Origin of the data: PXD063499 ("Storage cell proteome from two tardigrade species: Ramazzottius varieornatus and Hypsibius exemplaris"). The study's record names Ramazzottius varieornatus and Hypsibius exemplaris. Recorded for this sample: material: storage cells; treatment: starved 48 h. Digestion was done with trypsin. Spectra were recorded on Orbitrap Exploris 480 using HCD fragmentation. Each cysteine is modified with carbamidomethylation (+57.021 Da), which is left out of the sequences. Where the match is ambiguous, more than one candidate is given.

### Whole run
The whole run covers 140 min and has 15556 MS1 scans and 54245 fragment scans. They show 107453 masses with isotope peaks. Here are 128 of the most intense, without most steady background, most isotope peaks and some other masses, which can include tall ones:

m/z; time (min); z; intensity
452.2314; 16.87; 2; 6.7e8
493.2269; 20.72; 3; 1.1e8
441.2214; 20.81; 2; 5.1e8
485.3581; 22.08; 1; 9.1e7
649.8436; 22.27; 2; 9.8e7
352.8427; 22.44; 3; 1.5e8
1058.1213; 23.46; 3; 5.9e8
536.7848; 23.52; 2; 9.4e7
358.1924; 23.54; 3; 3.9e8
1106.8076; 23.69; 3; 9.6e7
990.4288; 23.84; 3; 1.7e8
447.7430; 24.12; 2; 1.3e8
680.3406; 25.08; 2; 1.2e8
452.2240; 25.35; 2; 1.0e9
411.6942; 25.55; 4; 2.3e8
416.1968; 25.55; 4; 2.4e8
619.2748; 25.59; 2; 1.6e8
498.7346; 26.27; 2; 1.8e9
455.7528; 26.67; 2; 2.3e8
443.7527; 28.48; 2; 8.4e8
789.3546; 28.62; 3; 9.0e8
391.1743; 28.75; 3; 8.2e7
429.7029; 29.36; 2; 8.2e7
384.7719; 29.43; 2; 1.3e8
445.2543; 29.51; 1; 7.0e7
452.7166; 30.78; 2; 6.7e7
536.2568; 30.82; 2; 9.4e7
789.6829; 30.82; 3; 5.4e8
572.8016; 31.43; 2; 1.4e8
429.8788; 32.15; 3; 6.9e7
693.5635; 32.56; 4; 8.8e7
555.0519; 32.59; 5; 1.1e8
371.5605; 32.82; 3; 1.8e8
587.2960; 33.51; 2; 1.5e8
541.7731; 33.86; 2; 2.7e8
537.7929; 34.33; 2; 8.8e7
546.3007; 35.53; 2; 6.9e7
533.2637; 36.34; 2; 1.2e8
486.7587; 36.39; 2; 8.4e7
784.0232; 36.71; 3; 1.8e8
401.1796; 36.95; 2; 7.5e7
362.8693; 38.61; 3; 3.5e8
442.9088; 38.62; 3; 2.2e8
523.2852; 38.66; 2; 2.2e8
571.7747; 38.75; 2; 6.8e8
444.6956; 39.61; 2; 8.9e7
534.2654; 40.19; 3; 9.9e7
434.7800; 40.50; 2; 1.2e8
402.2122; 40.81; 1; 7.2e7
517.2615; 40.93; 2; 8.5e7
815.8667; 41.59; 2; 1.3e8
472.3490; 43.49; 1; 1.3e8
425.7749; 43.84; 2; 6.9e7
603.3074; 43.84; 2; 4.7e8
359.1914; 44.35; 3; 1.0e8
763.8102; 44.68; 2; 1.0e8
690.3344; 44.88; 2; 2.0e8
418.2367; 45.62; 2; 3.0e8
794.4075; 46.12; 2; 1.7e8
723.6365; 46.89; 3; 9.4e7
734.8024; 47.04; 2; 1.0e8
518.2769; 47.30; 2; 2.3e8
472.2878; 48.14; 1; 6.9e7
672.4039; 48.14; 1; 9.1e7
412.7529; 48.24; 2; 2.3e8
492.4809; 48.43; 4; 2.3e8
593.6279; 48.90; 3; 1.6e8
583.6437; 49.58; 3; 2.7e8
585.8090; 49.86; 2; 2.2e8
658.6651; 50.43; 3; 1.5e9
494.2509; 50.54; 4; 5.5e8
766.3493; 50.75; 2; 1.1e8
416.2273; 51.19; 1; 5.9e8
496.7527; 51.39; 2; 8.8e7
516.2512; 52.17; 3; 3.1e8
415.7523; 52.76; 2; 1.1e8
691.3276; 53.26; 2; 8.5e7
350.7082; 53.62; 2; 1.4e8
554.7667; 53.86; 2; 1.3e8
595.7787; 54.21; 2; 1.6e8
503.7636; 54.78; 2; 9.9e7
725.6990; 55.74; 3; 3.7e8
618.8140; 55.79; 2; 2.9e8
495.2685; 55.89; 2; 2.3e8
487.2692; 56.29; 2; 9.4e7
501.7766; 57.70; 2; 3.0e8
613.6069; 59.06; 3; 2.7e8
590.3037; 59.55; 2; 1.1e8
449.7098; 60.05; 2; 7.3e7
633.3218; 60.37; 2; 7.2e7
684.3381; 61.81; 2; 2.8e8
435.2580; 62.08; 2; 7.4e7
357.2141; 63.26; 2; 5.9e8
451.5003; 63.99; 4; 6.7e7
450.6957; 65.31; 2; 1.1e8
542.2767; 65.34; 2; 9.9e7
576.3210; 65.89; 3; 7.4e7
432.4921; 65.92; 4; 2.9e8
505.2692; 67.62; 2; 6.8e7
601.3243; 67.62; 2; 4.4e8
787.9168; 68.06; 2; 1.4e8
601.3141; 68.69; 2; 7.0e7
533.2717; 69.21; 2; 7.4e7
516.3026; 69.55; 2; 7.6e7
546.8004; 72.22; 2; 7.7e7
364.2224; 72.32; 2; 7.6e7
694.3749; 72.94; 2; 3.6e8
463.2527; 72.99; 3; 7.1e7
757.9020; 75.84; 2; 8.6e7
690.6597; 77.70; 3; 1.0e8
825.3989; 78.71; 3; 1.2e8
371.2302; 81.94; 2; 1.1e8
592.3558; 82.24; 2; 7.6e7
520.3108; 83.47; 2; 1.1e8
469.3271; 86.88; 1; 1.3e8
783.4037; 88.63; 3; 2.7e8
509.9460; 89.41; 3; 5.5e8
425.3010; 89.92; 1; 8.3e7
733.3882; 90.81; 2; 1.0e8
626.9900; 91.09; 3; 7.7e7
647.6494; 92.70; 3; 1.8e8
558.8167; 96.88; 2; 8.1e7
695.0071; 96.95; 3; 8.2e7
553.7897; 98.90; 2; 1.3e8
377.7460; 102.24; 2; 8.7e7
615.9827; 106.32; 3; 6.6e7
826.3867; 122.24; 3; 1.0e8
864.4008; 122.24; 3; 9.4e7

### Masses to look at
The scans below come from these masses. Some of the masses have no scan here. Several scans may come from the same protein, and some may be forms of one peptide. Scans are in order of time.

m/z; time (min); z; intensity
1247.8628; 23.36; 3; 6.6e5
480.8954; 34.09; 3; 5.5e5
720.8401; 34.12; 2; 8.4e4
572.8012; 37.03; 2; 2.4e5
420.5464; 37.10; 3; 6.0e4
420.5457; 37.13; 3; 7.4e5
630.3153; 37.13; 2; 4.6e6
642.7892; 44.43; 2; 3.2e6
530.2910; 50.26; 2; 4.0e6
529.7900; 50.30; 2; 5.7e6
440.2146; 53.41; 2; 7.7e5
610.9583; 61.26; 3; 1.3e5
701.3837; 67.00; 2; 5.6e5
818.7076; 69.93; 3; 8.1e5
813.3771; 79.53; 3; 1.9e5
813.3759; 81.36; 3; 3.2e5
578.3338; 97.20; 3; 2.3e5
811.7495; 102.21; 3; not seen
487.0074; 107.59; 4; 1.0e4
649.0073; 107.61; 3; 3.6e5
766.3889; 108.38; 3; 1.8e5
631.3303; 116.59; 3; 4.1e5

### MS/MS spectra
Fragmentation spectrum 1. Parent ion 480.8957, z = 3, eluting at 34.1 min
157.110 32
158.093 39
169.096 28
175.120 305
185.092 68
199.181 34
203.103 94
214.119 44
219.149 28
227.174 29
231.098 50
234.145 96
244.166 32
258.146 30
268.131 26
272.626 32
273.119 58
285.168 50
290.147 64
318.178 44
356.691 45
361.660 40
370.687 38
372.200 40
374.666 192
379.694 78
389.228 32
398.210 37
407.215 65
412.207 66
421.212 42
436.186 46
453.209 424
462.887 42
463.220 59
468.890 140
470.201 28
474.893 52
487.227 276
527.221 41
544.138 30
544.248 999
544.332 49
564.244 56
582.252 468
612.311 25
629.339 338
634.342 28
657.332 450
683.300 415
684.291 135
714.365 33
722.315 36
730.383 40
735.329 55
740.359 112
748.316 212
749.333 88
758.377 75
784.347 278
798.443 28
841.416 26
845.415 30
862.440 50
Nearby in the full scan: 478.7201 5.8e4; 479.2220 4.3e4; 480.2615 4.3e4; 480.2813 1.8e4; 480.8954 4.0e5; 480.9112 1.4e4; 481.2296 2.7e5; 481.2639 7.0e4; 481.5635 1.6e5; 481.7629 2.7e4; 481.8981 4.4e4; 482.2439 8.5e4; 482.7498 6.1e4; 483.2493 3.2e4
Putative IDs:
  RQSDGLTTEYDR (prob. 0.99)
Protein: Endoplasmic reticulum transmembrane protein (RvY_05337-1, A0A1D1UUN3)
Fragment annotation:
b5 544.248
y4 582.252
b6 657.332
y3 453.209
y5 683.300
a6 629.339
y1 175.120
y6 784.347
b4 487.227
internal TT 203.103
b7^2 379.694
b7 758.377
internal TT-H2O 185.092
y2 290.147
y2-NH3 273.119
y4-H2O 564.244
prec-H2O^3 474.893
internal TE 231.098
b2 285.168
y3-NH3 436.186
b8-H2O^2 421.212
b5-NH3 527.221
b3 372.200
a7 730.383
y1-NH3 158.093
b7-H2O^2 370.687
b5^2 272.626
y1-H2O 157.110
b4-NH3 470.201
b8-H2O 841.416

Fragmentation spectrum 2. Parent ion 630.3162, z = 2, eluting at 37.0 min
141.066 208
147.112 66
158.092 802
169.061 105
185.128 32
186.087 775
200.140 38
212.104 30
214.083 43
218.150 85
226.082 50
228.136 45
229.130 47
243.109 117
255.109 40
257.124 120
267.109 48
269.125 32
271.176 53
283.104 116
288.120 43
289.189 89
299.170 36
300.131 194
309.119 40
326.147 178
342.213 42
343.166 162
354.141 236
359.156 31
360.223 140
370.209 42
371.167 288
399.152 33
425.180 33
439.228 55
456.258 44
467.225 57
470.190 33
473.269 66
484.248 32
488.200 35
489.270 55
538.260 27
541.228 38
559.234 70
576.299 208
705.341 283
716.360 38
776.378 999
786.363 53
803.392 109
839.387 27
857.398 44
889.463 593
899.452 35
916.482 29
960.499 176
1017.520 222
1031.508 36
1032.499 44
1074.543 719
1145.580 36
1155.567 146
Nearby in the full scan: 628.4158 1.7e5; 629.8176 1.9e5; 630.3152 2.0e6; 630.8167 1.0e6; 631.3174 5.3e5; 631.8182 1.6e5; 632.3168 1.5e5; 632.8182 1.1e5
Putative IDs:
  NAGGAIAESEAAAK (prob. 0.99)
Protein: Endoplasmic reticulum transmembrane protein (RvY_05337-1, A0A1D1UUN3)
Fragment annotation:
y8 776.378
a2 158.092
b2 186.087
y12 1074.543
y9 889.463
b5 371.167
y7 705.341
b5-NH3 354.141
y11 1017.520
y6 576.299
b4 300.131
y10 960.499
y4 360.223
internal AGGA 257.124
b3 243.109
b4-NH3 283.104
b2-NH3 169.061
y3 289.189
y2 218.150
y1 147.112
b6-NH3 467.225
y5 489.270
y3-H2O 271.176
b3-NH3 226.082
a6 456.258
internal AES 288.120
y4-H2O 342.213
y2-H2O 200.140
y13 1145.580
internal GGAI 299.170
b6 484.248
internal AI 185.128
internal SEAA 359.156
b7-NH3 538.260

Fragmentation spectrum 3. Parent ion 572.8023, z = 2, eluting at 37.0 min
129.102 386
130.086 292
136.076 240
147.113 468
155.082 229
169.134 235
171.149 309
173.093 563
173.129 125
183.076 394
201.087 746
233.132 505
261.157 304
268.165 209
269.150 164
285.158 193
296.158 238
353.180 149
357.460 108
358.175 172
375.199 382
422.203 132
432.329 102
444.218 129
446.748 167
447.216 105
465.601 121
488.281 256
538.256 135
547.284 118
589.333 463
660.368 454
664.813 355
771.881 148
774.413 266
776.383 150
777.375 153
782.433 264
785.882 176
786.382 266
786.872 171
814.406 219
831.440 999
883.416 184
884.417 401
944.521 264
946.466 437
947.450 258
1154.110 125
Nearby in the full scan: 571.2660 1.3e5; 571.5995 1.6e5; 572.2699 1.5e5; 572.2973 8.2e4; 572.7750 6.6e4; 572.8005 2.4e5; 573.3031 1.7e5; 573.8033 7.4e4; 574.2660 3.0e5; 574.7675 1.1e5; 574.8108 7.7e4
Putative IDs:
  EALGNATLNNK (prob. 0.99)
Protein: T-complex protein 1 subunit beta (RvY_17376-1, A0A1D1W451)
Fragment annotation:
y8 831.440
b2 201.087
a2 173.093
y1 147.113
y5 589.333
y6 660.368
b2-H2O 183.076
y1-H2O 129.102
y3 375.199
y2 261.157
y1-NH3 130.086
y7 774.413
y9 944.521
y4 488.281
b3-H2O 296.158
y8-NH3 814.406
internal LGN 285.158
y3-NH3 358.175
b4-H2O 353.180
b6-H2O 538.256

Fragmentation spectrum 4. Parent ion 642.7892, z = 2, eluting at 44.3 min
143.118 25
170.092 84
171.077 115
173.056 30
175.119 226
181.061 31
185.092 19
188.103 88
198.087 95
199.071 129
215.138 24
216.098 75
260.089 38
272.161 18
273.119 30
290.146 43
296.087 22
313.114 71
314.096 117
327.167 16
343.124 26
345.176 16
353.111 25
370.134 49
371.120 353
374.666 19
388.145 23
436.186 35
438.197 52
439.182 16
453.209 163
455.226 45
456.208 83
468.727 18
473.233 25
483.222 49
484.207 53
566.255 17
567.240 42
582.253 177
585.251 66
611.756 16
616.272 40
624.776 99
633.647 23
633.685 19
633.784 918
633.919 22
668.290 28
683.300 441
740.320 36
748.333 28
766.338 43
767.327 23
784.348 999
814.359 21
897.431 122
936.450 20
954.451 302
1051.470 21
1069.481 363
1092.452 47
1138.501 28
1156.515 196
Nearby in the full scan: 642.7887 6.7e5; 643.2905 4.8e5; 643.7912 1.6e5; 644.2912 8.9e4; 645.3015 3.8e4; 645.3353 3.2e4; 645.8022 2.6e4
Against scan 1, the neutral mass is about 156.10 Da lighter. Shared peaks include that scan's y1, y2, y3, y4, y5 and y6. Shifted by that mass: scan 1's b3 to 216.098 (b2 here), b5 to 388.145 (b4 here).
Putative IDs:
  QSDGLTTEYDR (prob. 0.99)
Protein: Endoplasmic reticulum transmembrane protein (RvY_05337-1, A0A1D1UUN3)
Fragment annotation:
y6 784.348
prec-H2O^2 633.784
y5 683.300
y9 1069.481
b4-NH3 371.120
y8 954.451
y1 175.119
y10 1156.515
y4 582.253
y3 453.209
b2-NH3 199.071
y7 897.431
b3-NH3 314.096
b2-H2O 198.087
a2 188.103
b2 216.098
b3-H2O 313.114
b6-NH3 585.251
b5-NH3 484.207
b4-H2O 370.134
b5-H2O 483.222
b10-H2O 1092.452
y6-H2O 766.338
y2 290.146
internal SDG 260.089
y3-NH3 436.186
y2-NH3 273.119
internal DG 173.056
y10-H2O 1138.501
internal LT 215.138
b4 388.145
y6-NH3 767.327
b8-H2O 814.359
y9-H2O 1051.470
y8-H2O 936.450
y8-H2O^2 468.727
internal GLT 272.161

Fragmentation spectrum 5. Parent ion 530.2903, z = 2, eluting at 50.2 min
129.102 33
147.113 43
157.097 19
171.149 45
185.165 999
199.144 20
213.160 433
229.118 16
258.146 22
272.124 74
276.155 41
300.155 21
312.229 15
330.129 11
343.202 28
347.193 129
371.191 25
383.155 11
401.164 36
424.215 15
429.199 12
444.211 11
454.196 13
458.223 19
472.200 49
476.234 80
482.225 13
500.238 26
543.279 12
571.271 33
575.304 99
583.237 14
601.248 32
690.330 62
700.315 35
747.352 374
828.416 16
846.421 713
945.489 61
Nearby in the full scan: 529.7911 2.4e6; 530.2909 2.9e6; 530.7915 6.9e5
Putative IDs:
  LVVGDVEAEK via the M+1 peak (prob. 0.99)
Protein: Endoplasmic reticulum transmembrane protein (RvY_05337-1, A0A1D1UUN3)
Fragment annotation:
a2 185.165
y8 846.421
b2 213.160
y7 747.352
y3 347.193
y5 575.304
y4 476.234
internal VGD 272.124
y6 690.330
y9 945.489
internal VV-CO 171.149
y1 147.113
y2 276.155
internal GDVE 401.164
y1-H2O 129.102
internal VVGD 371.191
y2-H2O 258.146
internal VEA 300.155
internal VV 199.144
y4-H2O 458.223
internal VG 157.097
internal VE 229.118
y8-H2O 828.416
b3 312.229
internal VEAE 429.199
internal EAE 330.129

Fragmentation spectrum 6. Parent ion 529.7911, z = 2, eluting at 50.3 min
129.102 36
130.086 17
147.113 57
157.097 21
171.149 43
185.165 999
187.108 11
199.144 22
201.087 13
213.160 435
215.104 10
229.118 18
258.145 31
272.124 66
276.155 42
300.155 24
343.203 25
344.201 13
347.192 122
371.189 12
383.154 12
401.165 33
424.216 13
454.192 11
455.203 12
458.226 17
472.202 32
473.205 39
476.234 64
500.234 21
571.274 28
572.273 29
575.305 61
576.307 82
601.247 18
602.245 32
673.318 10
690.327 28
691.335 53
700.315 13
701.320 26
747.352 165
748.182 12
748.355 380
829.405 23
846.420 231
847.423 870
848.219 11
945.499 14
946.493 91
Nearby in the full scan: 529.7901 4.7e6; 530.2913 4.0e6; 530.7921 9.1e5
Putative IDs:
  LVVGDVEAEK (prob. 0.99)
Protein: Endoplasmic reticulum transmembrane protein (RvY_05337-1, A0A1D1UUN3)
Fragment annotation:
a2 185.165
b2 213.160
y8 846.420
y7 747.352
y3 347.192
internal VGD 272.124
y4 476.234
y5 575.305
y1 147.113
internal VV-CO 171.149
y2 276.155
y1-H2O 129.102
internal GDVE 401.165
y2-H2O 258.145
y6 690.327
internal VEA 300.155
internal VV 199.144
internal VG 157.097
internal VE 229.118
y1-NH3 130.086
y4-H2O 458.226
internal EA 201.087
internal VVGD 371.189
internal DV-CO 187.108
internal DV 215.104

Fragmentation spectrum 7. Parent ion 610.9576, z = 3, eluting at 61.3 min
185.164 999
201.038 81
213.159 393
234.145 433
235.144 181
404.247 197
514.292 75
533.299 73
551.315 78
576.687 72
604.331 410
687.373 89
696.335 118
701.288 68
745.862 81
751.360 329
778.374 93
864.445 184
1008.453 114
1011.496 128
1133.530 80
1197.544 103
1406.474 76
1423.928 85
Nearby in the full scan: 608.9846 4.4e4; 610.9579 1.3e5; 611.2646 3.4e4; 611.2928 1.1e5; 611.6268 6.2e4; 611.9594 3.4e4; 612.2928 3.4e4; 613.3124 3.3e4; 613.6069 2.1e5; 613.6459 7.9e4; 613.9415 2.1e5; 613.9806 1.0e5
Putative IDs:
  VIYGGGSGEM[Oxidation]LM[Oxidation]AEAVSK (prob. 0.99)
Protein: T-complex protein 1 subunit beta (RvY_17376-1, A0A1D1W451)
Fragment annotation:
a2 185.164
y2 234.145
y6 604.331
b2 213.159
y7 751.360
y4 404.247
y8 864.445
y9 1011.496
y11 1197.544
y5 533.299

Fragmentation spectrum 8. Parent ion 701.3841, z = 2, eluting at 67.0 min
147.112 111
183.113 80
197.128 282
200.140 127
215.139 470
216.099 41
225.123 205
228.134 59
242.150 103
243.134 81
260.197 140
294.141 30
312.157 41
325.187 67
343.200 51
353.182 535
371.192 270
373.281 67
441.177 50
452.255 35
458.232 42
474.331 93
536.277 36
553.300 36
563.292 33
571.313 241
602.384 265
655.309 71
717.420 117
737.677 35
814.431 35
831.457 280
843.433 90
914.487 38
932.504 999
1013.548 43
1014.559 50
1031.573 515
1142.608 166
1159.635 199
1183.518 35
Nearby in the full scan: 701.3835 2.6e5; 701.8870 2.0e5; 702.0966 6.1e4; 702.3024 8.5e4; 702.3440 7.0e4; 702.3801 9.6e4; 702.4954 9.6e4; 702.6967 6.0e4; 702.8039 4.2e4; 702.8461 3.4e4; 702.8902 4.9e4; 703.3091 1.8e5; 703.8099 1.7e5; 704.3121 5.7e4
Putative IDs:
  EIQVTNDGATILK (prob. 0.99)
Protein: T-complex protein 1 subunit beta (RvY_17376-1, A0A1D1W451)
Fragment annotation:
y9 932.504
b3-H2O 353.182
y10 1031.573
a2 215.139
y8 831.457
b3 371.192
y6 602.384
b5 571.313
b2-H2O 225.123
y11 1159.635
y11-NH3 1142.608
y2 260.197
internal QV-CO 200.140
y7 717.420
y1 147.112
internal IQ 242.150
y4 474.331
b2 243.134
y3 373.281
internal QV 228.134
a3 343.200
y10-NH3 1014.559
internal TN 216.099
y9-H2O 914.487
b5-H2O 553.300
b4-H2O 452.255
y8-NH3 814.431

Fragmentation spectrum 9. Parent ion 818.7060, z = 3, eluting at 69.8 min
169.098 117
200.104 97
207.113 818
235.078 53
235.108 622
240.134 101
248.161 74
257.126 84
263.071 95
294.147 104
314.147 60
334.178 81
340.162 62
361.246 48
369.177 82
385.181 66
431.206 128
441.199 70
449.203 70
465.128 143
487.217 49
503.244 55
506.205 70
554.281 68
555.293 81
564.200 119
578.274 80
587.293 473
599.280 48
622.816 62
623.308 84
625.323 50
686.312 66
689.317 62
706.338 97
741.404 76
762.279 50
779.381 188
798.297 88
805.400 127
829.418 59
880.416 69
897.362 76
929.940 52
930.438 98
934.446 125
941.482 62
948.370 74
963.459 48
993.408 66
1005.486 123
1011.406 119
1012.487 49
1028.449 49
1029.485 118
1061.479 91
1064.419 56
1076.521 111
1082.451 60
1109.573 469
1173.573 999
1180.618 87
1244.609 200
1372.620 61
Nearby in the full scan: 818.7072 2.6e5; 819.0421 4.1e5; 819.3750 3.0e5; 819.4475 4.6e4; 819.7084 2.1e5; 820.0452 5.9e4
Putative IDs:
  SFVDM[Oxidation]SDVGGAQAPAAEVQFHM[Oxidation]K (prob. 0.99)
Protein: Endoplasmic reticulum transmembrane protein (RvY_05337-1, A0A1D1UUN3)
Fragment annotation:
y10 1173.573
a2 207.113
b2 235.108
y10^2 587.293
y10-CH4SO 1109.573
y11 1244.609
y15^2 779.381
internal DM[Oxidation]SD 465.128
y3 431.206
y6 805.400
y7 934.446
y8 1005.486
b10 1011.406
internal AP 169.098
y9 1076.521
y2 294.147
internal APA 240.134
y18^2 iso1 930.438
y5 706.338
internal AQ 200.104
internal DM[Oxidation] 263.071
b7 798.297
y11-CH4SO 1180.618
internal GAQ 257.126
internal PAAE 369.177
b3 334.178
y10-CH4SO^2 555.293
y4 578.274
y6-CH4SO 741.404
b8 897.362
b4 449.203
b10-H2O 993.408
y5-NH3 689.317
y8-CH4SO 941.482
y11^2 622.816
b11 1082.451
internal GGAQ 314.147
b11-H2O 1064.419
y8^2 503.244
y18^2 929.940

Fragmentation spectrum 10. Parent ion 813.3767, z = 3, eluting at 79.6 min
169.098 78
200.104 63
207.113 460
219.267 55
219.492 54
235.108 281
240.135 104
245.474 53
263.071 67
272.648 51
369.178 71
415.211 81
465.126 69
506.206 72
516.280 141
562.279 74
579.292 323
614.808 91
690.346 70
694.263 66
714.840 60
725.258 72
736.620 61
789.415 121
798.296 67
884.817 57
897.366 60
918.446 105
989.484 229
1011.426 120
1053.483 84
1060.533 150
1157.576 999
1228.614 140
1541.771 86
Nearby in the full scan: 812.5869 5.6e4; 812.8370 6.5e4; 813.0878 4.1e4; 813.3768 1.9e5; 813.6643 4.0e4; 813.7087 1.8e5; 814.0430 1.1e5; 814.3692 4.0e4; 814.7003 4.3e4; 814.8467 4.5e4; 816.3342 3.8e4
Relative to scan 9, the neutral mass is about 15.99 Da lighter. Recurring here: scan 9's b2, b7, b8 and b10. Shifted by that mass: that scan's y3 to 415.211, y4 to 562.279, y5 to 690.346, y6 to 789.415, y7 to 918.446.
Putative IDs:
  SFVDM[Oxidation]SDVGGAQAPAAEVQFHMK (prob. 0.99)
Protein: Endoplasmic reticulum transmembrane protein (RvY_05337-1, A0A1D1UUN3)
Fragment annotation:
y10 1157.576
a2 207.113
y10^2 579.292
b2 235.108
y8 989.484
y9 1060.533
y11 1228.614
y6 789.415
b10 1011.426
y7 918.446
internal APA 240.135
y11^2 614.808
y15 1541.771
y3 415.211
internal AP 169.098
y4 562.279
internal PAAE 369.178
y5 690.346
internal DM[Oxidation]SD 465.126
b7 798.296
internal DM[Oxidation] 263.071
internal AQ 200.104
b8 897.366

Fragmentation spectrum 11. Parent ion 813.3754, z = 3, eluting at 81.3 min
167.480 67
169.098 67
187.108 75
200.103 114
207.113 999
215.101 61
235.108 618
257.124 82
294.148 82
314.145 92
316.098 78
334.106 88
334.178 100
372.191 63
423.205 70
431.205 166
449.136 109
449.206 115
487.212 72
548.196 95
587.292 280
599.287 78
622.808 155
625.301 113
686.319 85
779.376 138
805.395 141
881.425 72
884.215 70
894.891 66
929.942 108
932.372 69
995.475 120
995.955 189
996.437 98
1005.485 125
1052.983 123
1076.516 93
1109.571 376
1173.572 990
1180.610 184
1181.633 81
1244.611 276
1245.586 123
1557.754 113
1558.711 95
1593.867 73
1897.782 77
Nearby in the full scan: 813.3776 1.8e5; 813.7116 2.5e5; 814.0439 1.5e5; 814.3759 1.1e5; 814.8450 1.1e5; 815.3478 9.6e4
Relative to scan 9, this peptide measures about 15.99 Da lighter. Shared peaks include that scan's y8, y9, y10, y10^2, y11, y11^2, y15^2 and y18^2.
Putative IDs:
  SFVDMSDVGGAQAPAAEVQFHM[Oxidation]K (prob. 0.99)
Protein: Endoplasmic reticulum transmembrane protein (RvY_05337-1, A0A1D1UUN3)
Fragment annotation:
a2 207.113
y10 1173.572
b2 235.108
y10-CH4SO 1109.571
y10^2 587.292
y11 1244.611
y11-CH4SO 1180.610
y3 431.205
y11^2 622.808
y6 805.395
y15^2 779.376
y8 1005.485
y20^2 1052.983
y19^2 995.475
b4 449.206
internal AQ 200.103
y15 1557.754
internal DMSD 449.136
y18^2 929.942
b3 334.178
y9 1076.516
internal GGAQ 314.145
internal DMS 334.106
y2 294.148
internal GAQ 257.124
internal DMS-H2O 316.098
internal VD-CO 187.108
internal AP 169.098
internal VD 215.101

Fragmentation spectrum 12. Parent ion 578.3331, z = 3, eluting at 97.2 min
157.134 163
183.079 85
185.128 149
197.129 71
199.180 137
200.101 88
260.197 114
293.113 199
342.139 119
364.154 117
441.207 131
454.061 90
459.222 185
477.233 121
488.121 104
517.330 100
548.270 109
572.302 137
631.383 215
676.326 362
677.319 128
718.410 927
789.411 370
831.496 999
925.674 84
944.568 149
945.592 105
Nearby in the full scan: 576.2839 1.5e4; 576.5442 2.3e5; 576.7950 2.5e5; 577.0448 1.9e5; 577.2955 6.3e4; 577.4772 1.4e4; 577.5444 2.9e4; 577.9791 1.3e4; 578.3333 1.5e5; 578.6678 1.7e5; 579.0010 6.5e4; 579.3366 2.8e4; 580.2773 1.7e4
Putative IDs:
  LAYEAQLIISNSAVIK (prob. 0.99)
Protein: Endoplasmic reticulum transmembrane protein (RvY_05337-1, A0A1D1UUN3)
Fragment annotation:
y8 831.496
y7 718.410
b7 789.411
b6 676.326
y6 631.383
internal YE 293.113
b4-H2O 459.222
a2 157.134
b2 185.128
y9 944.568
b4 477.233
y2 260.197
b5 548.270
y5 517.330
internal AQ 200.101

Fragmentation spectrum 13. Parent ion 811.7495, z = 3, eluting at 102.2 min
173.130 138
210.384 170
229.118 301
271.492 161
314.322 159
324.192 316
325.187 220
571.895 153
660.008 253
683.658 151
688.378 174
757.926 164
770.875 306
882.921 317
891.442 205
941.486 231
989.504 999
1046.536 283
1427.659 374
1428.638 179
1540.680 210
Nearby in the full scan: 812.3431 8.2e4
Putative IDs:
  [Acetyl]-VSLNPVQILSAEAEHDKAENAR (prob. 0.90)
Protein: T-complex protein 1 subunit beta (RvY_17376-1, A0A1D1W451)
Fragment annotation:
y18^2 989.504
y13 1427.659
y16-NH3^2 882.921
b3-H2O 324.192
y14^2 770.875
b2 229.118
y19^2 1046.536
internal LNP 325.187
y16^2 891.442
y6 688.378

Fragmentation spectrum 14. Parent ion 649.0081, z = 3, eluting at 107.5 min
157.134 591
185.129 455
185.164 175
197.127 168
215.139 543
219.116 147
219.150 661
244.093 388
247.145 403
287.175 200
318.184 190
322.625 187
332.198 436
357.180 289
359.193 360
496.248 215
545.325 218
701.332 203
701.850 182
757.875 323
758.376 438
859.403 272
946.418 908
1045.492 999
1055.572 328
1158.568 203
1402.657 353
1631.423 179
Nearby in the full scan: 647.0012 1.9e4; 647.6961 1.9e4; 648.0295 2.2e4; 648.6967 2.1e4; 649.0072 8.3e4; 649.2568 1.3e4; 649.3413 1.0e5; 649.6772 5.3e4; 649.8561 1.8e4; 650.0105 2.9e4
Putative IDs:
  LAFVLGGEIVSTFDHPDK (prob. 0.99)
Protein: T-complex protein 1 subunit beta (RvY_17376-1, A0A1D1W451)
Fragment annotation:
y9 1045.492
y8 946.418
internal FV-CO 219.150
a2 157.134
b2 185.129
y14^2 iso1 758.376
b3 332.198
internal FV 247.145
internal GGE 244.093
y3 359.193
y14^2 757.875
y7 859.403
y4 496.248
y13^2 701.332
y10 1158.568

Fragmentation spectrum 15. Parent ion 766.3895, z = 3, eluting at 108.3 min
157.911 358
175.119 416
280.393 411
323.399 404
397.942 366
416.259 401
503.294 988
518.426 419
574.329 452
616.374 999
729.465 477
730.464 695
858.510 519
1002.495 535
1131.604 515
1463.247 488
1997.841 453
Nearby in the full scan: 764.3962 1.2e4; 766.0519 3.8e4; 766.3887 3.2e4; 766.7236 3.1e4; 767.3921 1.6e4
Putative IDs:
  LPTYVADNAGYDSAELISQLR via the M+1 peak (prob. 0.90)
Protein: T-complex protein 1 subunit beta (RvY_17376-1, A0A1D1W451)
Fragment annotation:
y5 616.374
y4 503.294
y6 iso1 730.464
b10 1002.495
y7 858.510
y10 1131.604
y6 729.465
b5 574.329
y1 175.119
y3 416.259

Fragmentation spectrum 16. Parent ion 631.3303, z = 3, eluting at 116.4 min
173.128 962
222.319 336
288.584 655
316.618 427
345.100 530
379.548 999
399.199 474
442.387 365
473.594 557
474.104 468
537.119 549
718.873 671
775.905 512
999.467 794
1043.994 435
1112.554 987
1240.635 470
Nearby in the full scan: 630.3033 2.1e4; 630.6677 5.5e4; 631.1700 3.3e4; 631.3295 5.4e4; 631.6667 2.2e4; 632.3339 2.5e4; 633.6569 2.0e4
Putative IDs:
  [Acetyl]-VSLNPVQILSAEAEHDK (prob. 0.90)
Protein: T-complex protein 1 subunit beta (RvY_17376-1, A0A1D1W451)
Fragment annotation:
y10 1112.554
y9 999.467
y13^2 718.873
y14^2 775.905
y3 399.199
y11 1240.635

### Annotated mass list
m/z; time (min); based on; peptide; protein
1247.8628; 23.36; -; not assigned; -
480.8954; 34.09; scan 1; RQSDGLTTEYDR; Endoplasmic reticulum transmembrane protein (A0A1D1UUN3)
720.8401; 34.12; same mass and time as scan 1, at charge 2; RQSDGLTTEYDR; Endoplasmic reticulum transmembrane protein (A0A1D1UUN3)
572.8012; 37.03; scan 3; EALGNATLNNK; T-complex protein 1 subunit beta (A0A1D1W451)
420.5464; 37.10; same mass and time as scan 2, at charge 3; NAGGAIAESEAAAK; Endoplasmic reticulum transmembrane protein (A0A1D1UUN3)
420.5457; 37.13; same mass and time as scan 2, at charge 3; NAGGAIAESEAAAK; Endoplasmic reticulum transmembrane protein (A0A1D1UUN3)
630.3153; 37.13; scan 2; NAGGAIAESEAAAK; Endoplasmic reticulum transmembrane protein (A0A1D1UUN3)
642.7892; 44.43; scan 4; QSDGLTTEYDR; Endoplasmic reticulum transmembrane protein (A0A1D1UUN3)
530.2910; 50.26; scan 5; LVVGDVEAEK via the M+1 peak; Endoplasmic reticulum transmembrane protein (A0A1D1UUN3)
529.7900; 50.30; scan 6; LVVGDVEAEK; Endoplasmic reticulum transmembrane protein (A0A1D1UUN3)
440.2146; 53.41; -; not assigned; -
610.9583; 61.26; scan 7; VIYGGGSGEM[Oxidation]LM[Oxidation]AEAVSK; T-complex protein 1 subunit beta (A0A1D1W451)
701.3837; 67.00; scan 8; EIQVTNDGATILK; T-complex protein 1 subunit beta (A0A1D1W451)
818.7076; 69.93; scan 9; SFVDM[Oxidation]SDVGGAQAPAAEVQFHM[Oxidation]K; Endoplasmic reticulum transmembrane protein (A0A1D1UUN3)
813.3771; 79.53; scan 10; SFVDM[Oxidation]SDVGGAQAPAAEVQFHMK; Endoplasmic reticulum transmembrane protein (A0A1D1UUN3)
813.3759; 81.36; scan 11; SFVDMSDVGGAQAPAAEVQFHM[Oxidation]K; Endoplasmic reticulum transmembrane protein (A0A1D1UUN3)
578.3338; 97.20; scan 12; LAYEAQLIISNSAVIK; Endoplasmic reticulum transmembrane protein (A0A1D1UUN3)
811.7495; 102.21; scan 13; [Acetyl]-VSLNPVQILSAEAEHDKAENAR; T-complex protein 1 subunit beta (A0A1D1W451)
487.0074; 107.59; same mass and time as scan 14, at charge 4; LAFVLGGEIVSTFDHPDK; T-complex protein 1 subunit beta (A0A1D1W451)
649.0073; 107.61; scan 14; LAFVLGGEIVSTFDHPDK; T-complex protein 1 subunit beta (A0A1D1W451)
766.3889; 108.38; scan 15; LPTYVADNAGYDSAELISQLR via the M+1 peak; T-complex protein 1 subunit beta (A0A1D1W451)
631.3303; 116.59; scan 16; [Acetyl]-VSLNPVQILSAEAEHDK; T-complex protein 1 subunit beta (A0A1D1W451)

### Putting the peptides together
- Scans 1, 2, 4, 5, 6, 9, 10, 11 and 12: 6 peptides of Endoplasmic reticulum transmembrane protein (RvY_05337-1, A0A1D1UUN3). These scans cover residues 75-97, 125-140, 161-174, 203-214 and 228-237 of its 239 residues.
- Scans 3, 7, 8, 13, 14, 15 and 16: 7 peptides of T-complex protein 1 subunit beta (RvY_17376-1, A0A1D1W451). These scans cover residues 2-23, 57-69, 136-146, 320-337, 403-420 and 443-463 of its 533 residues.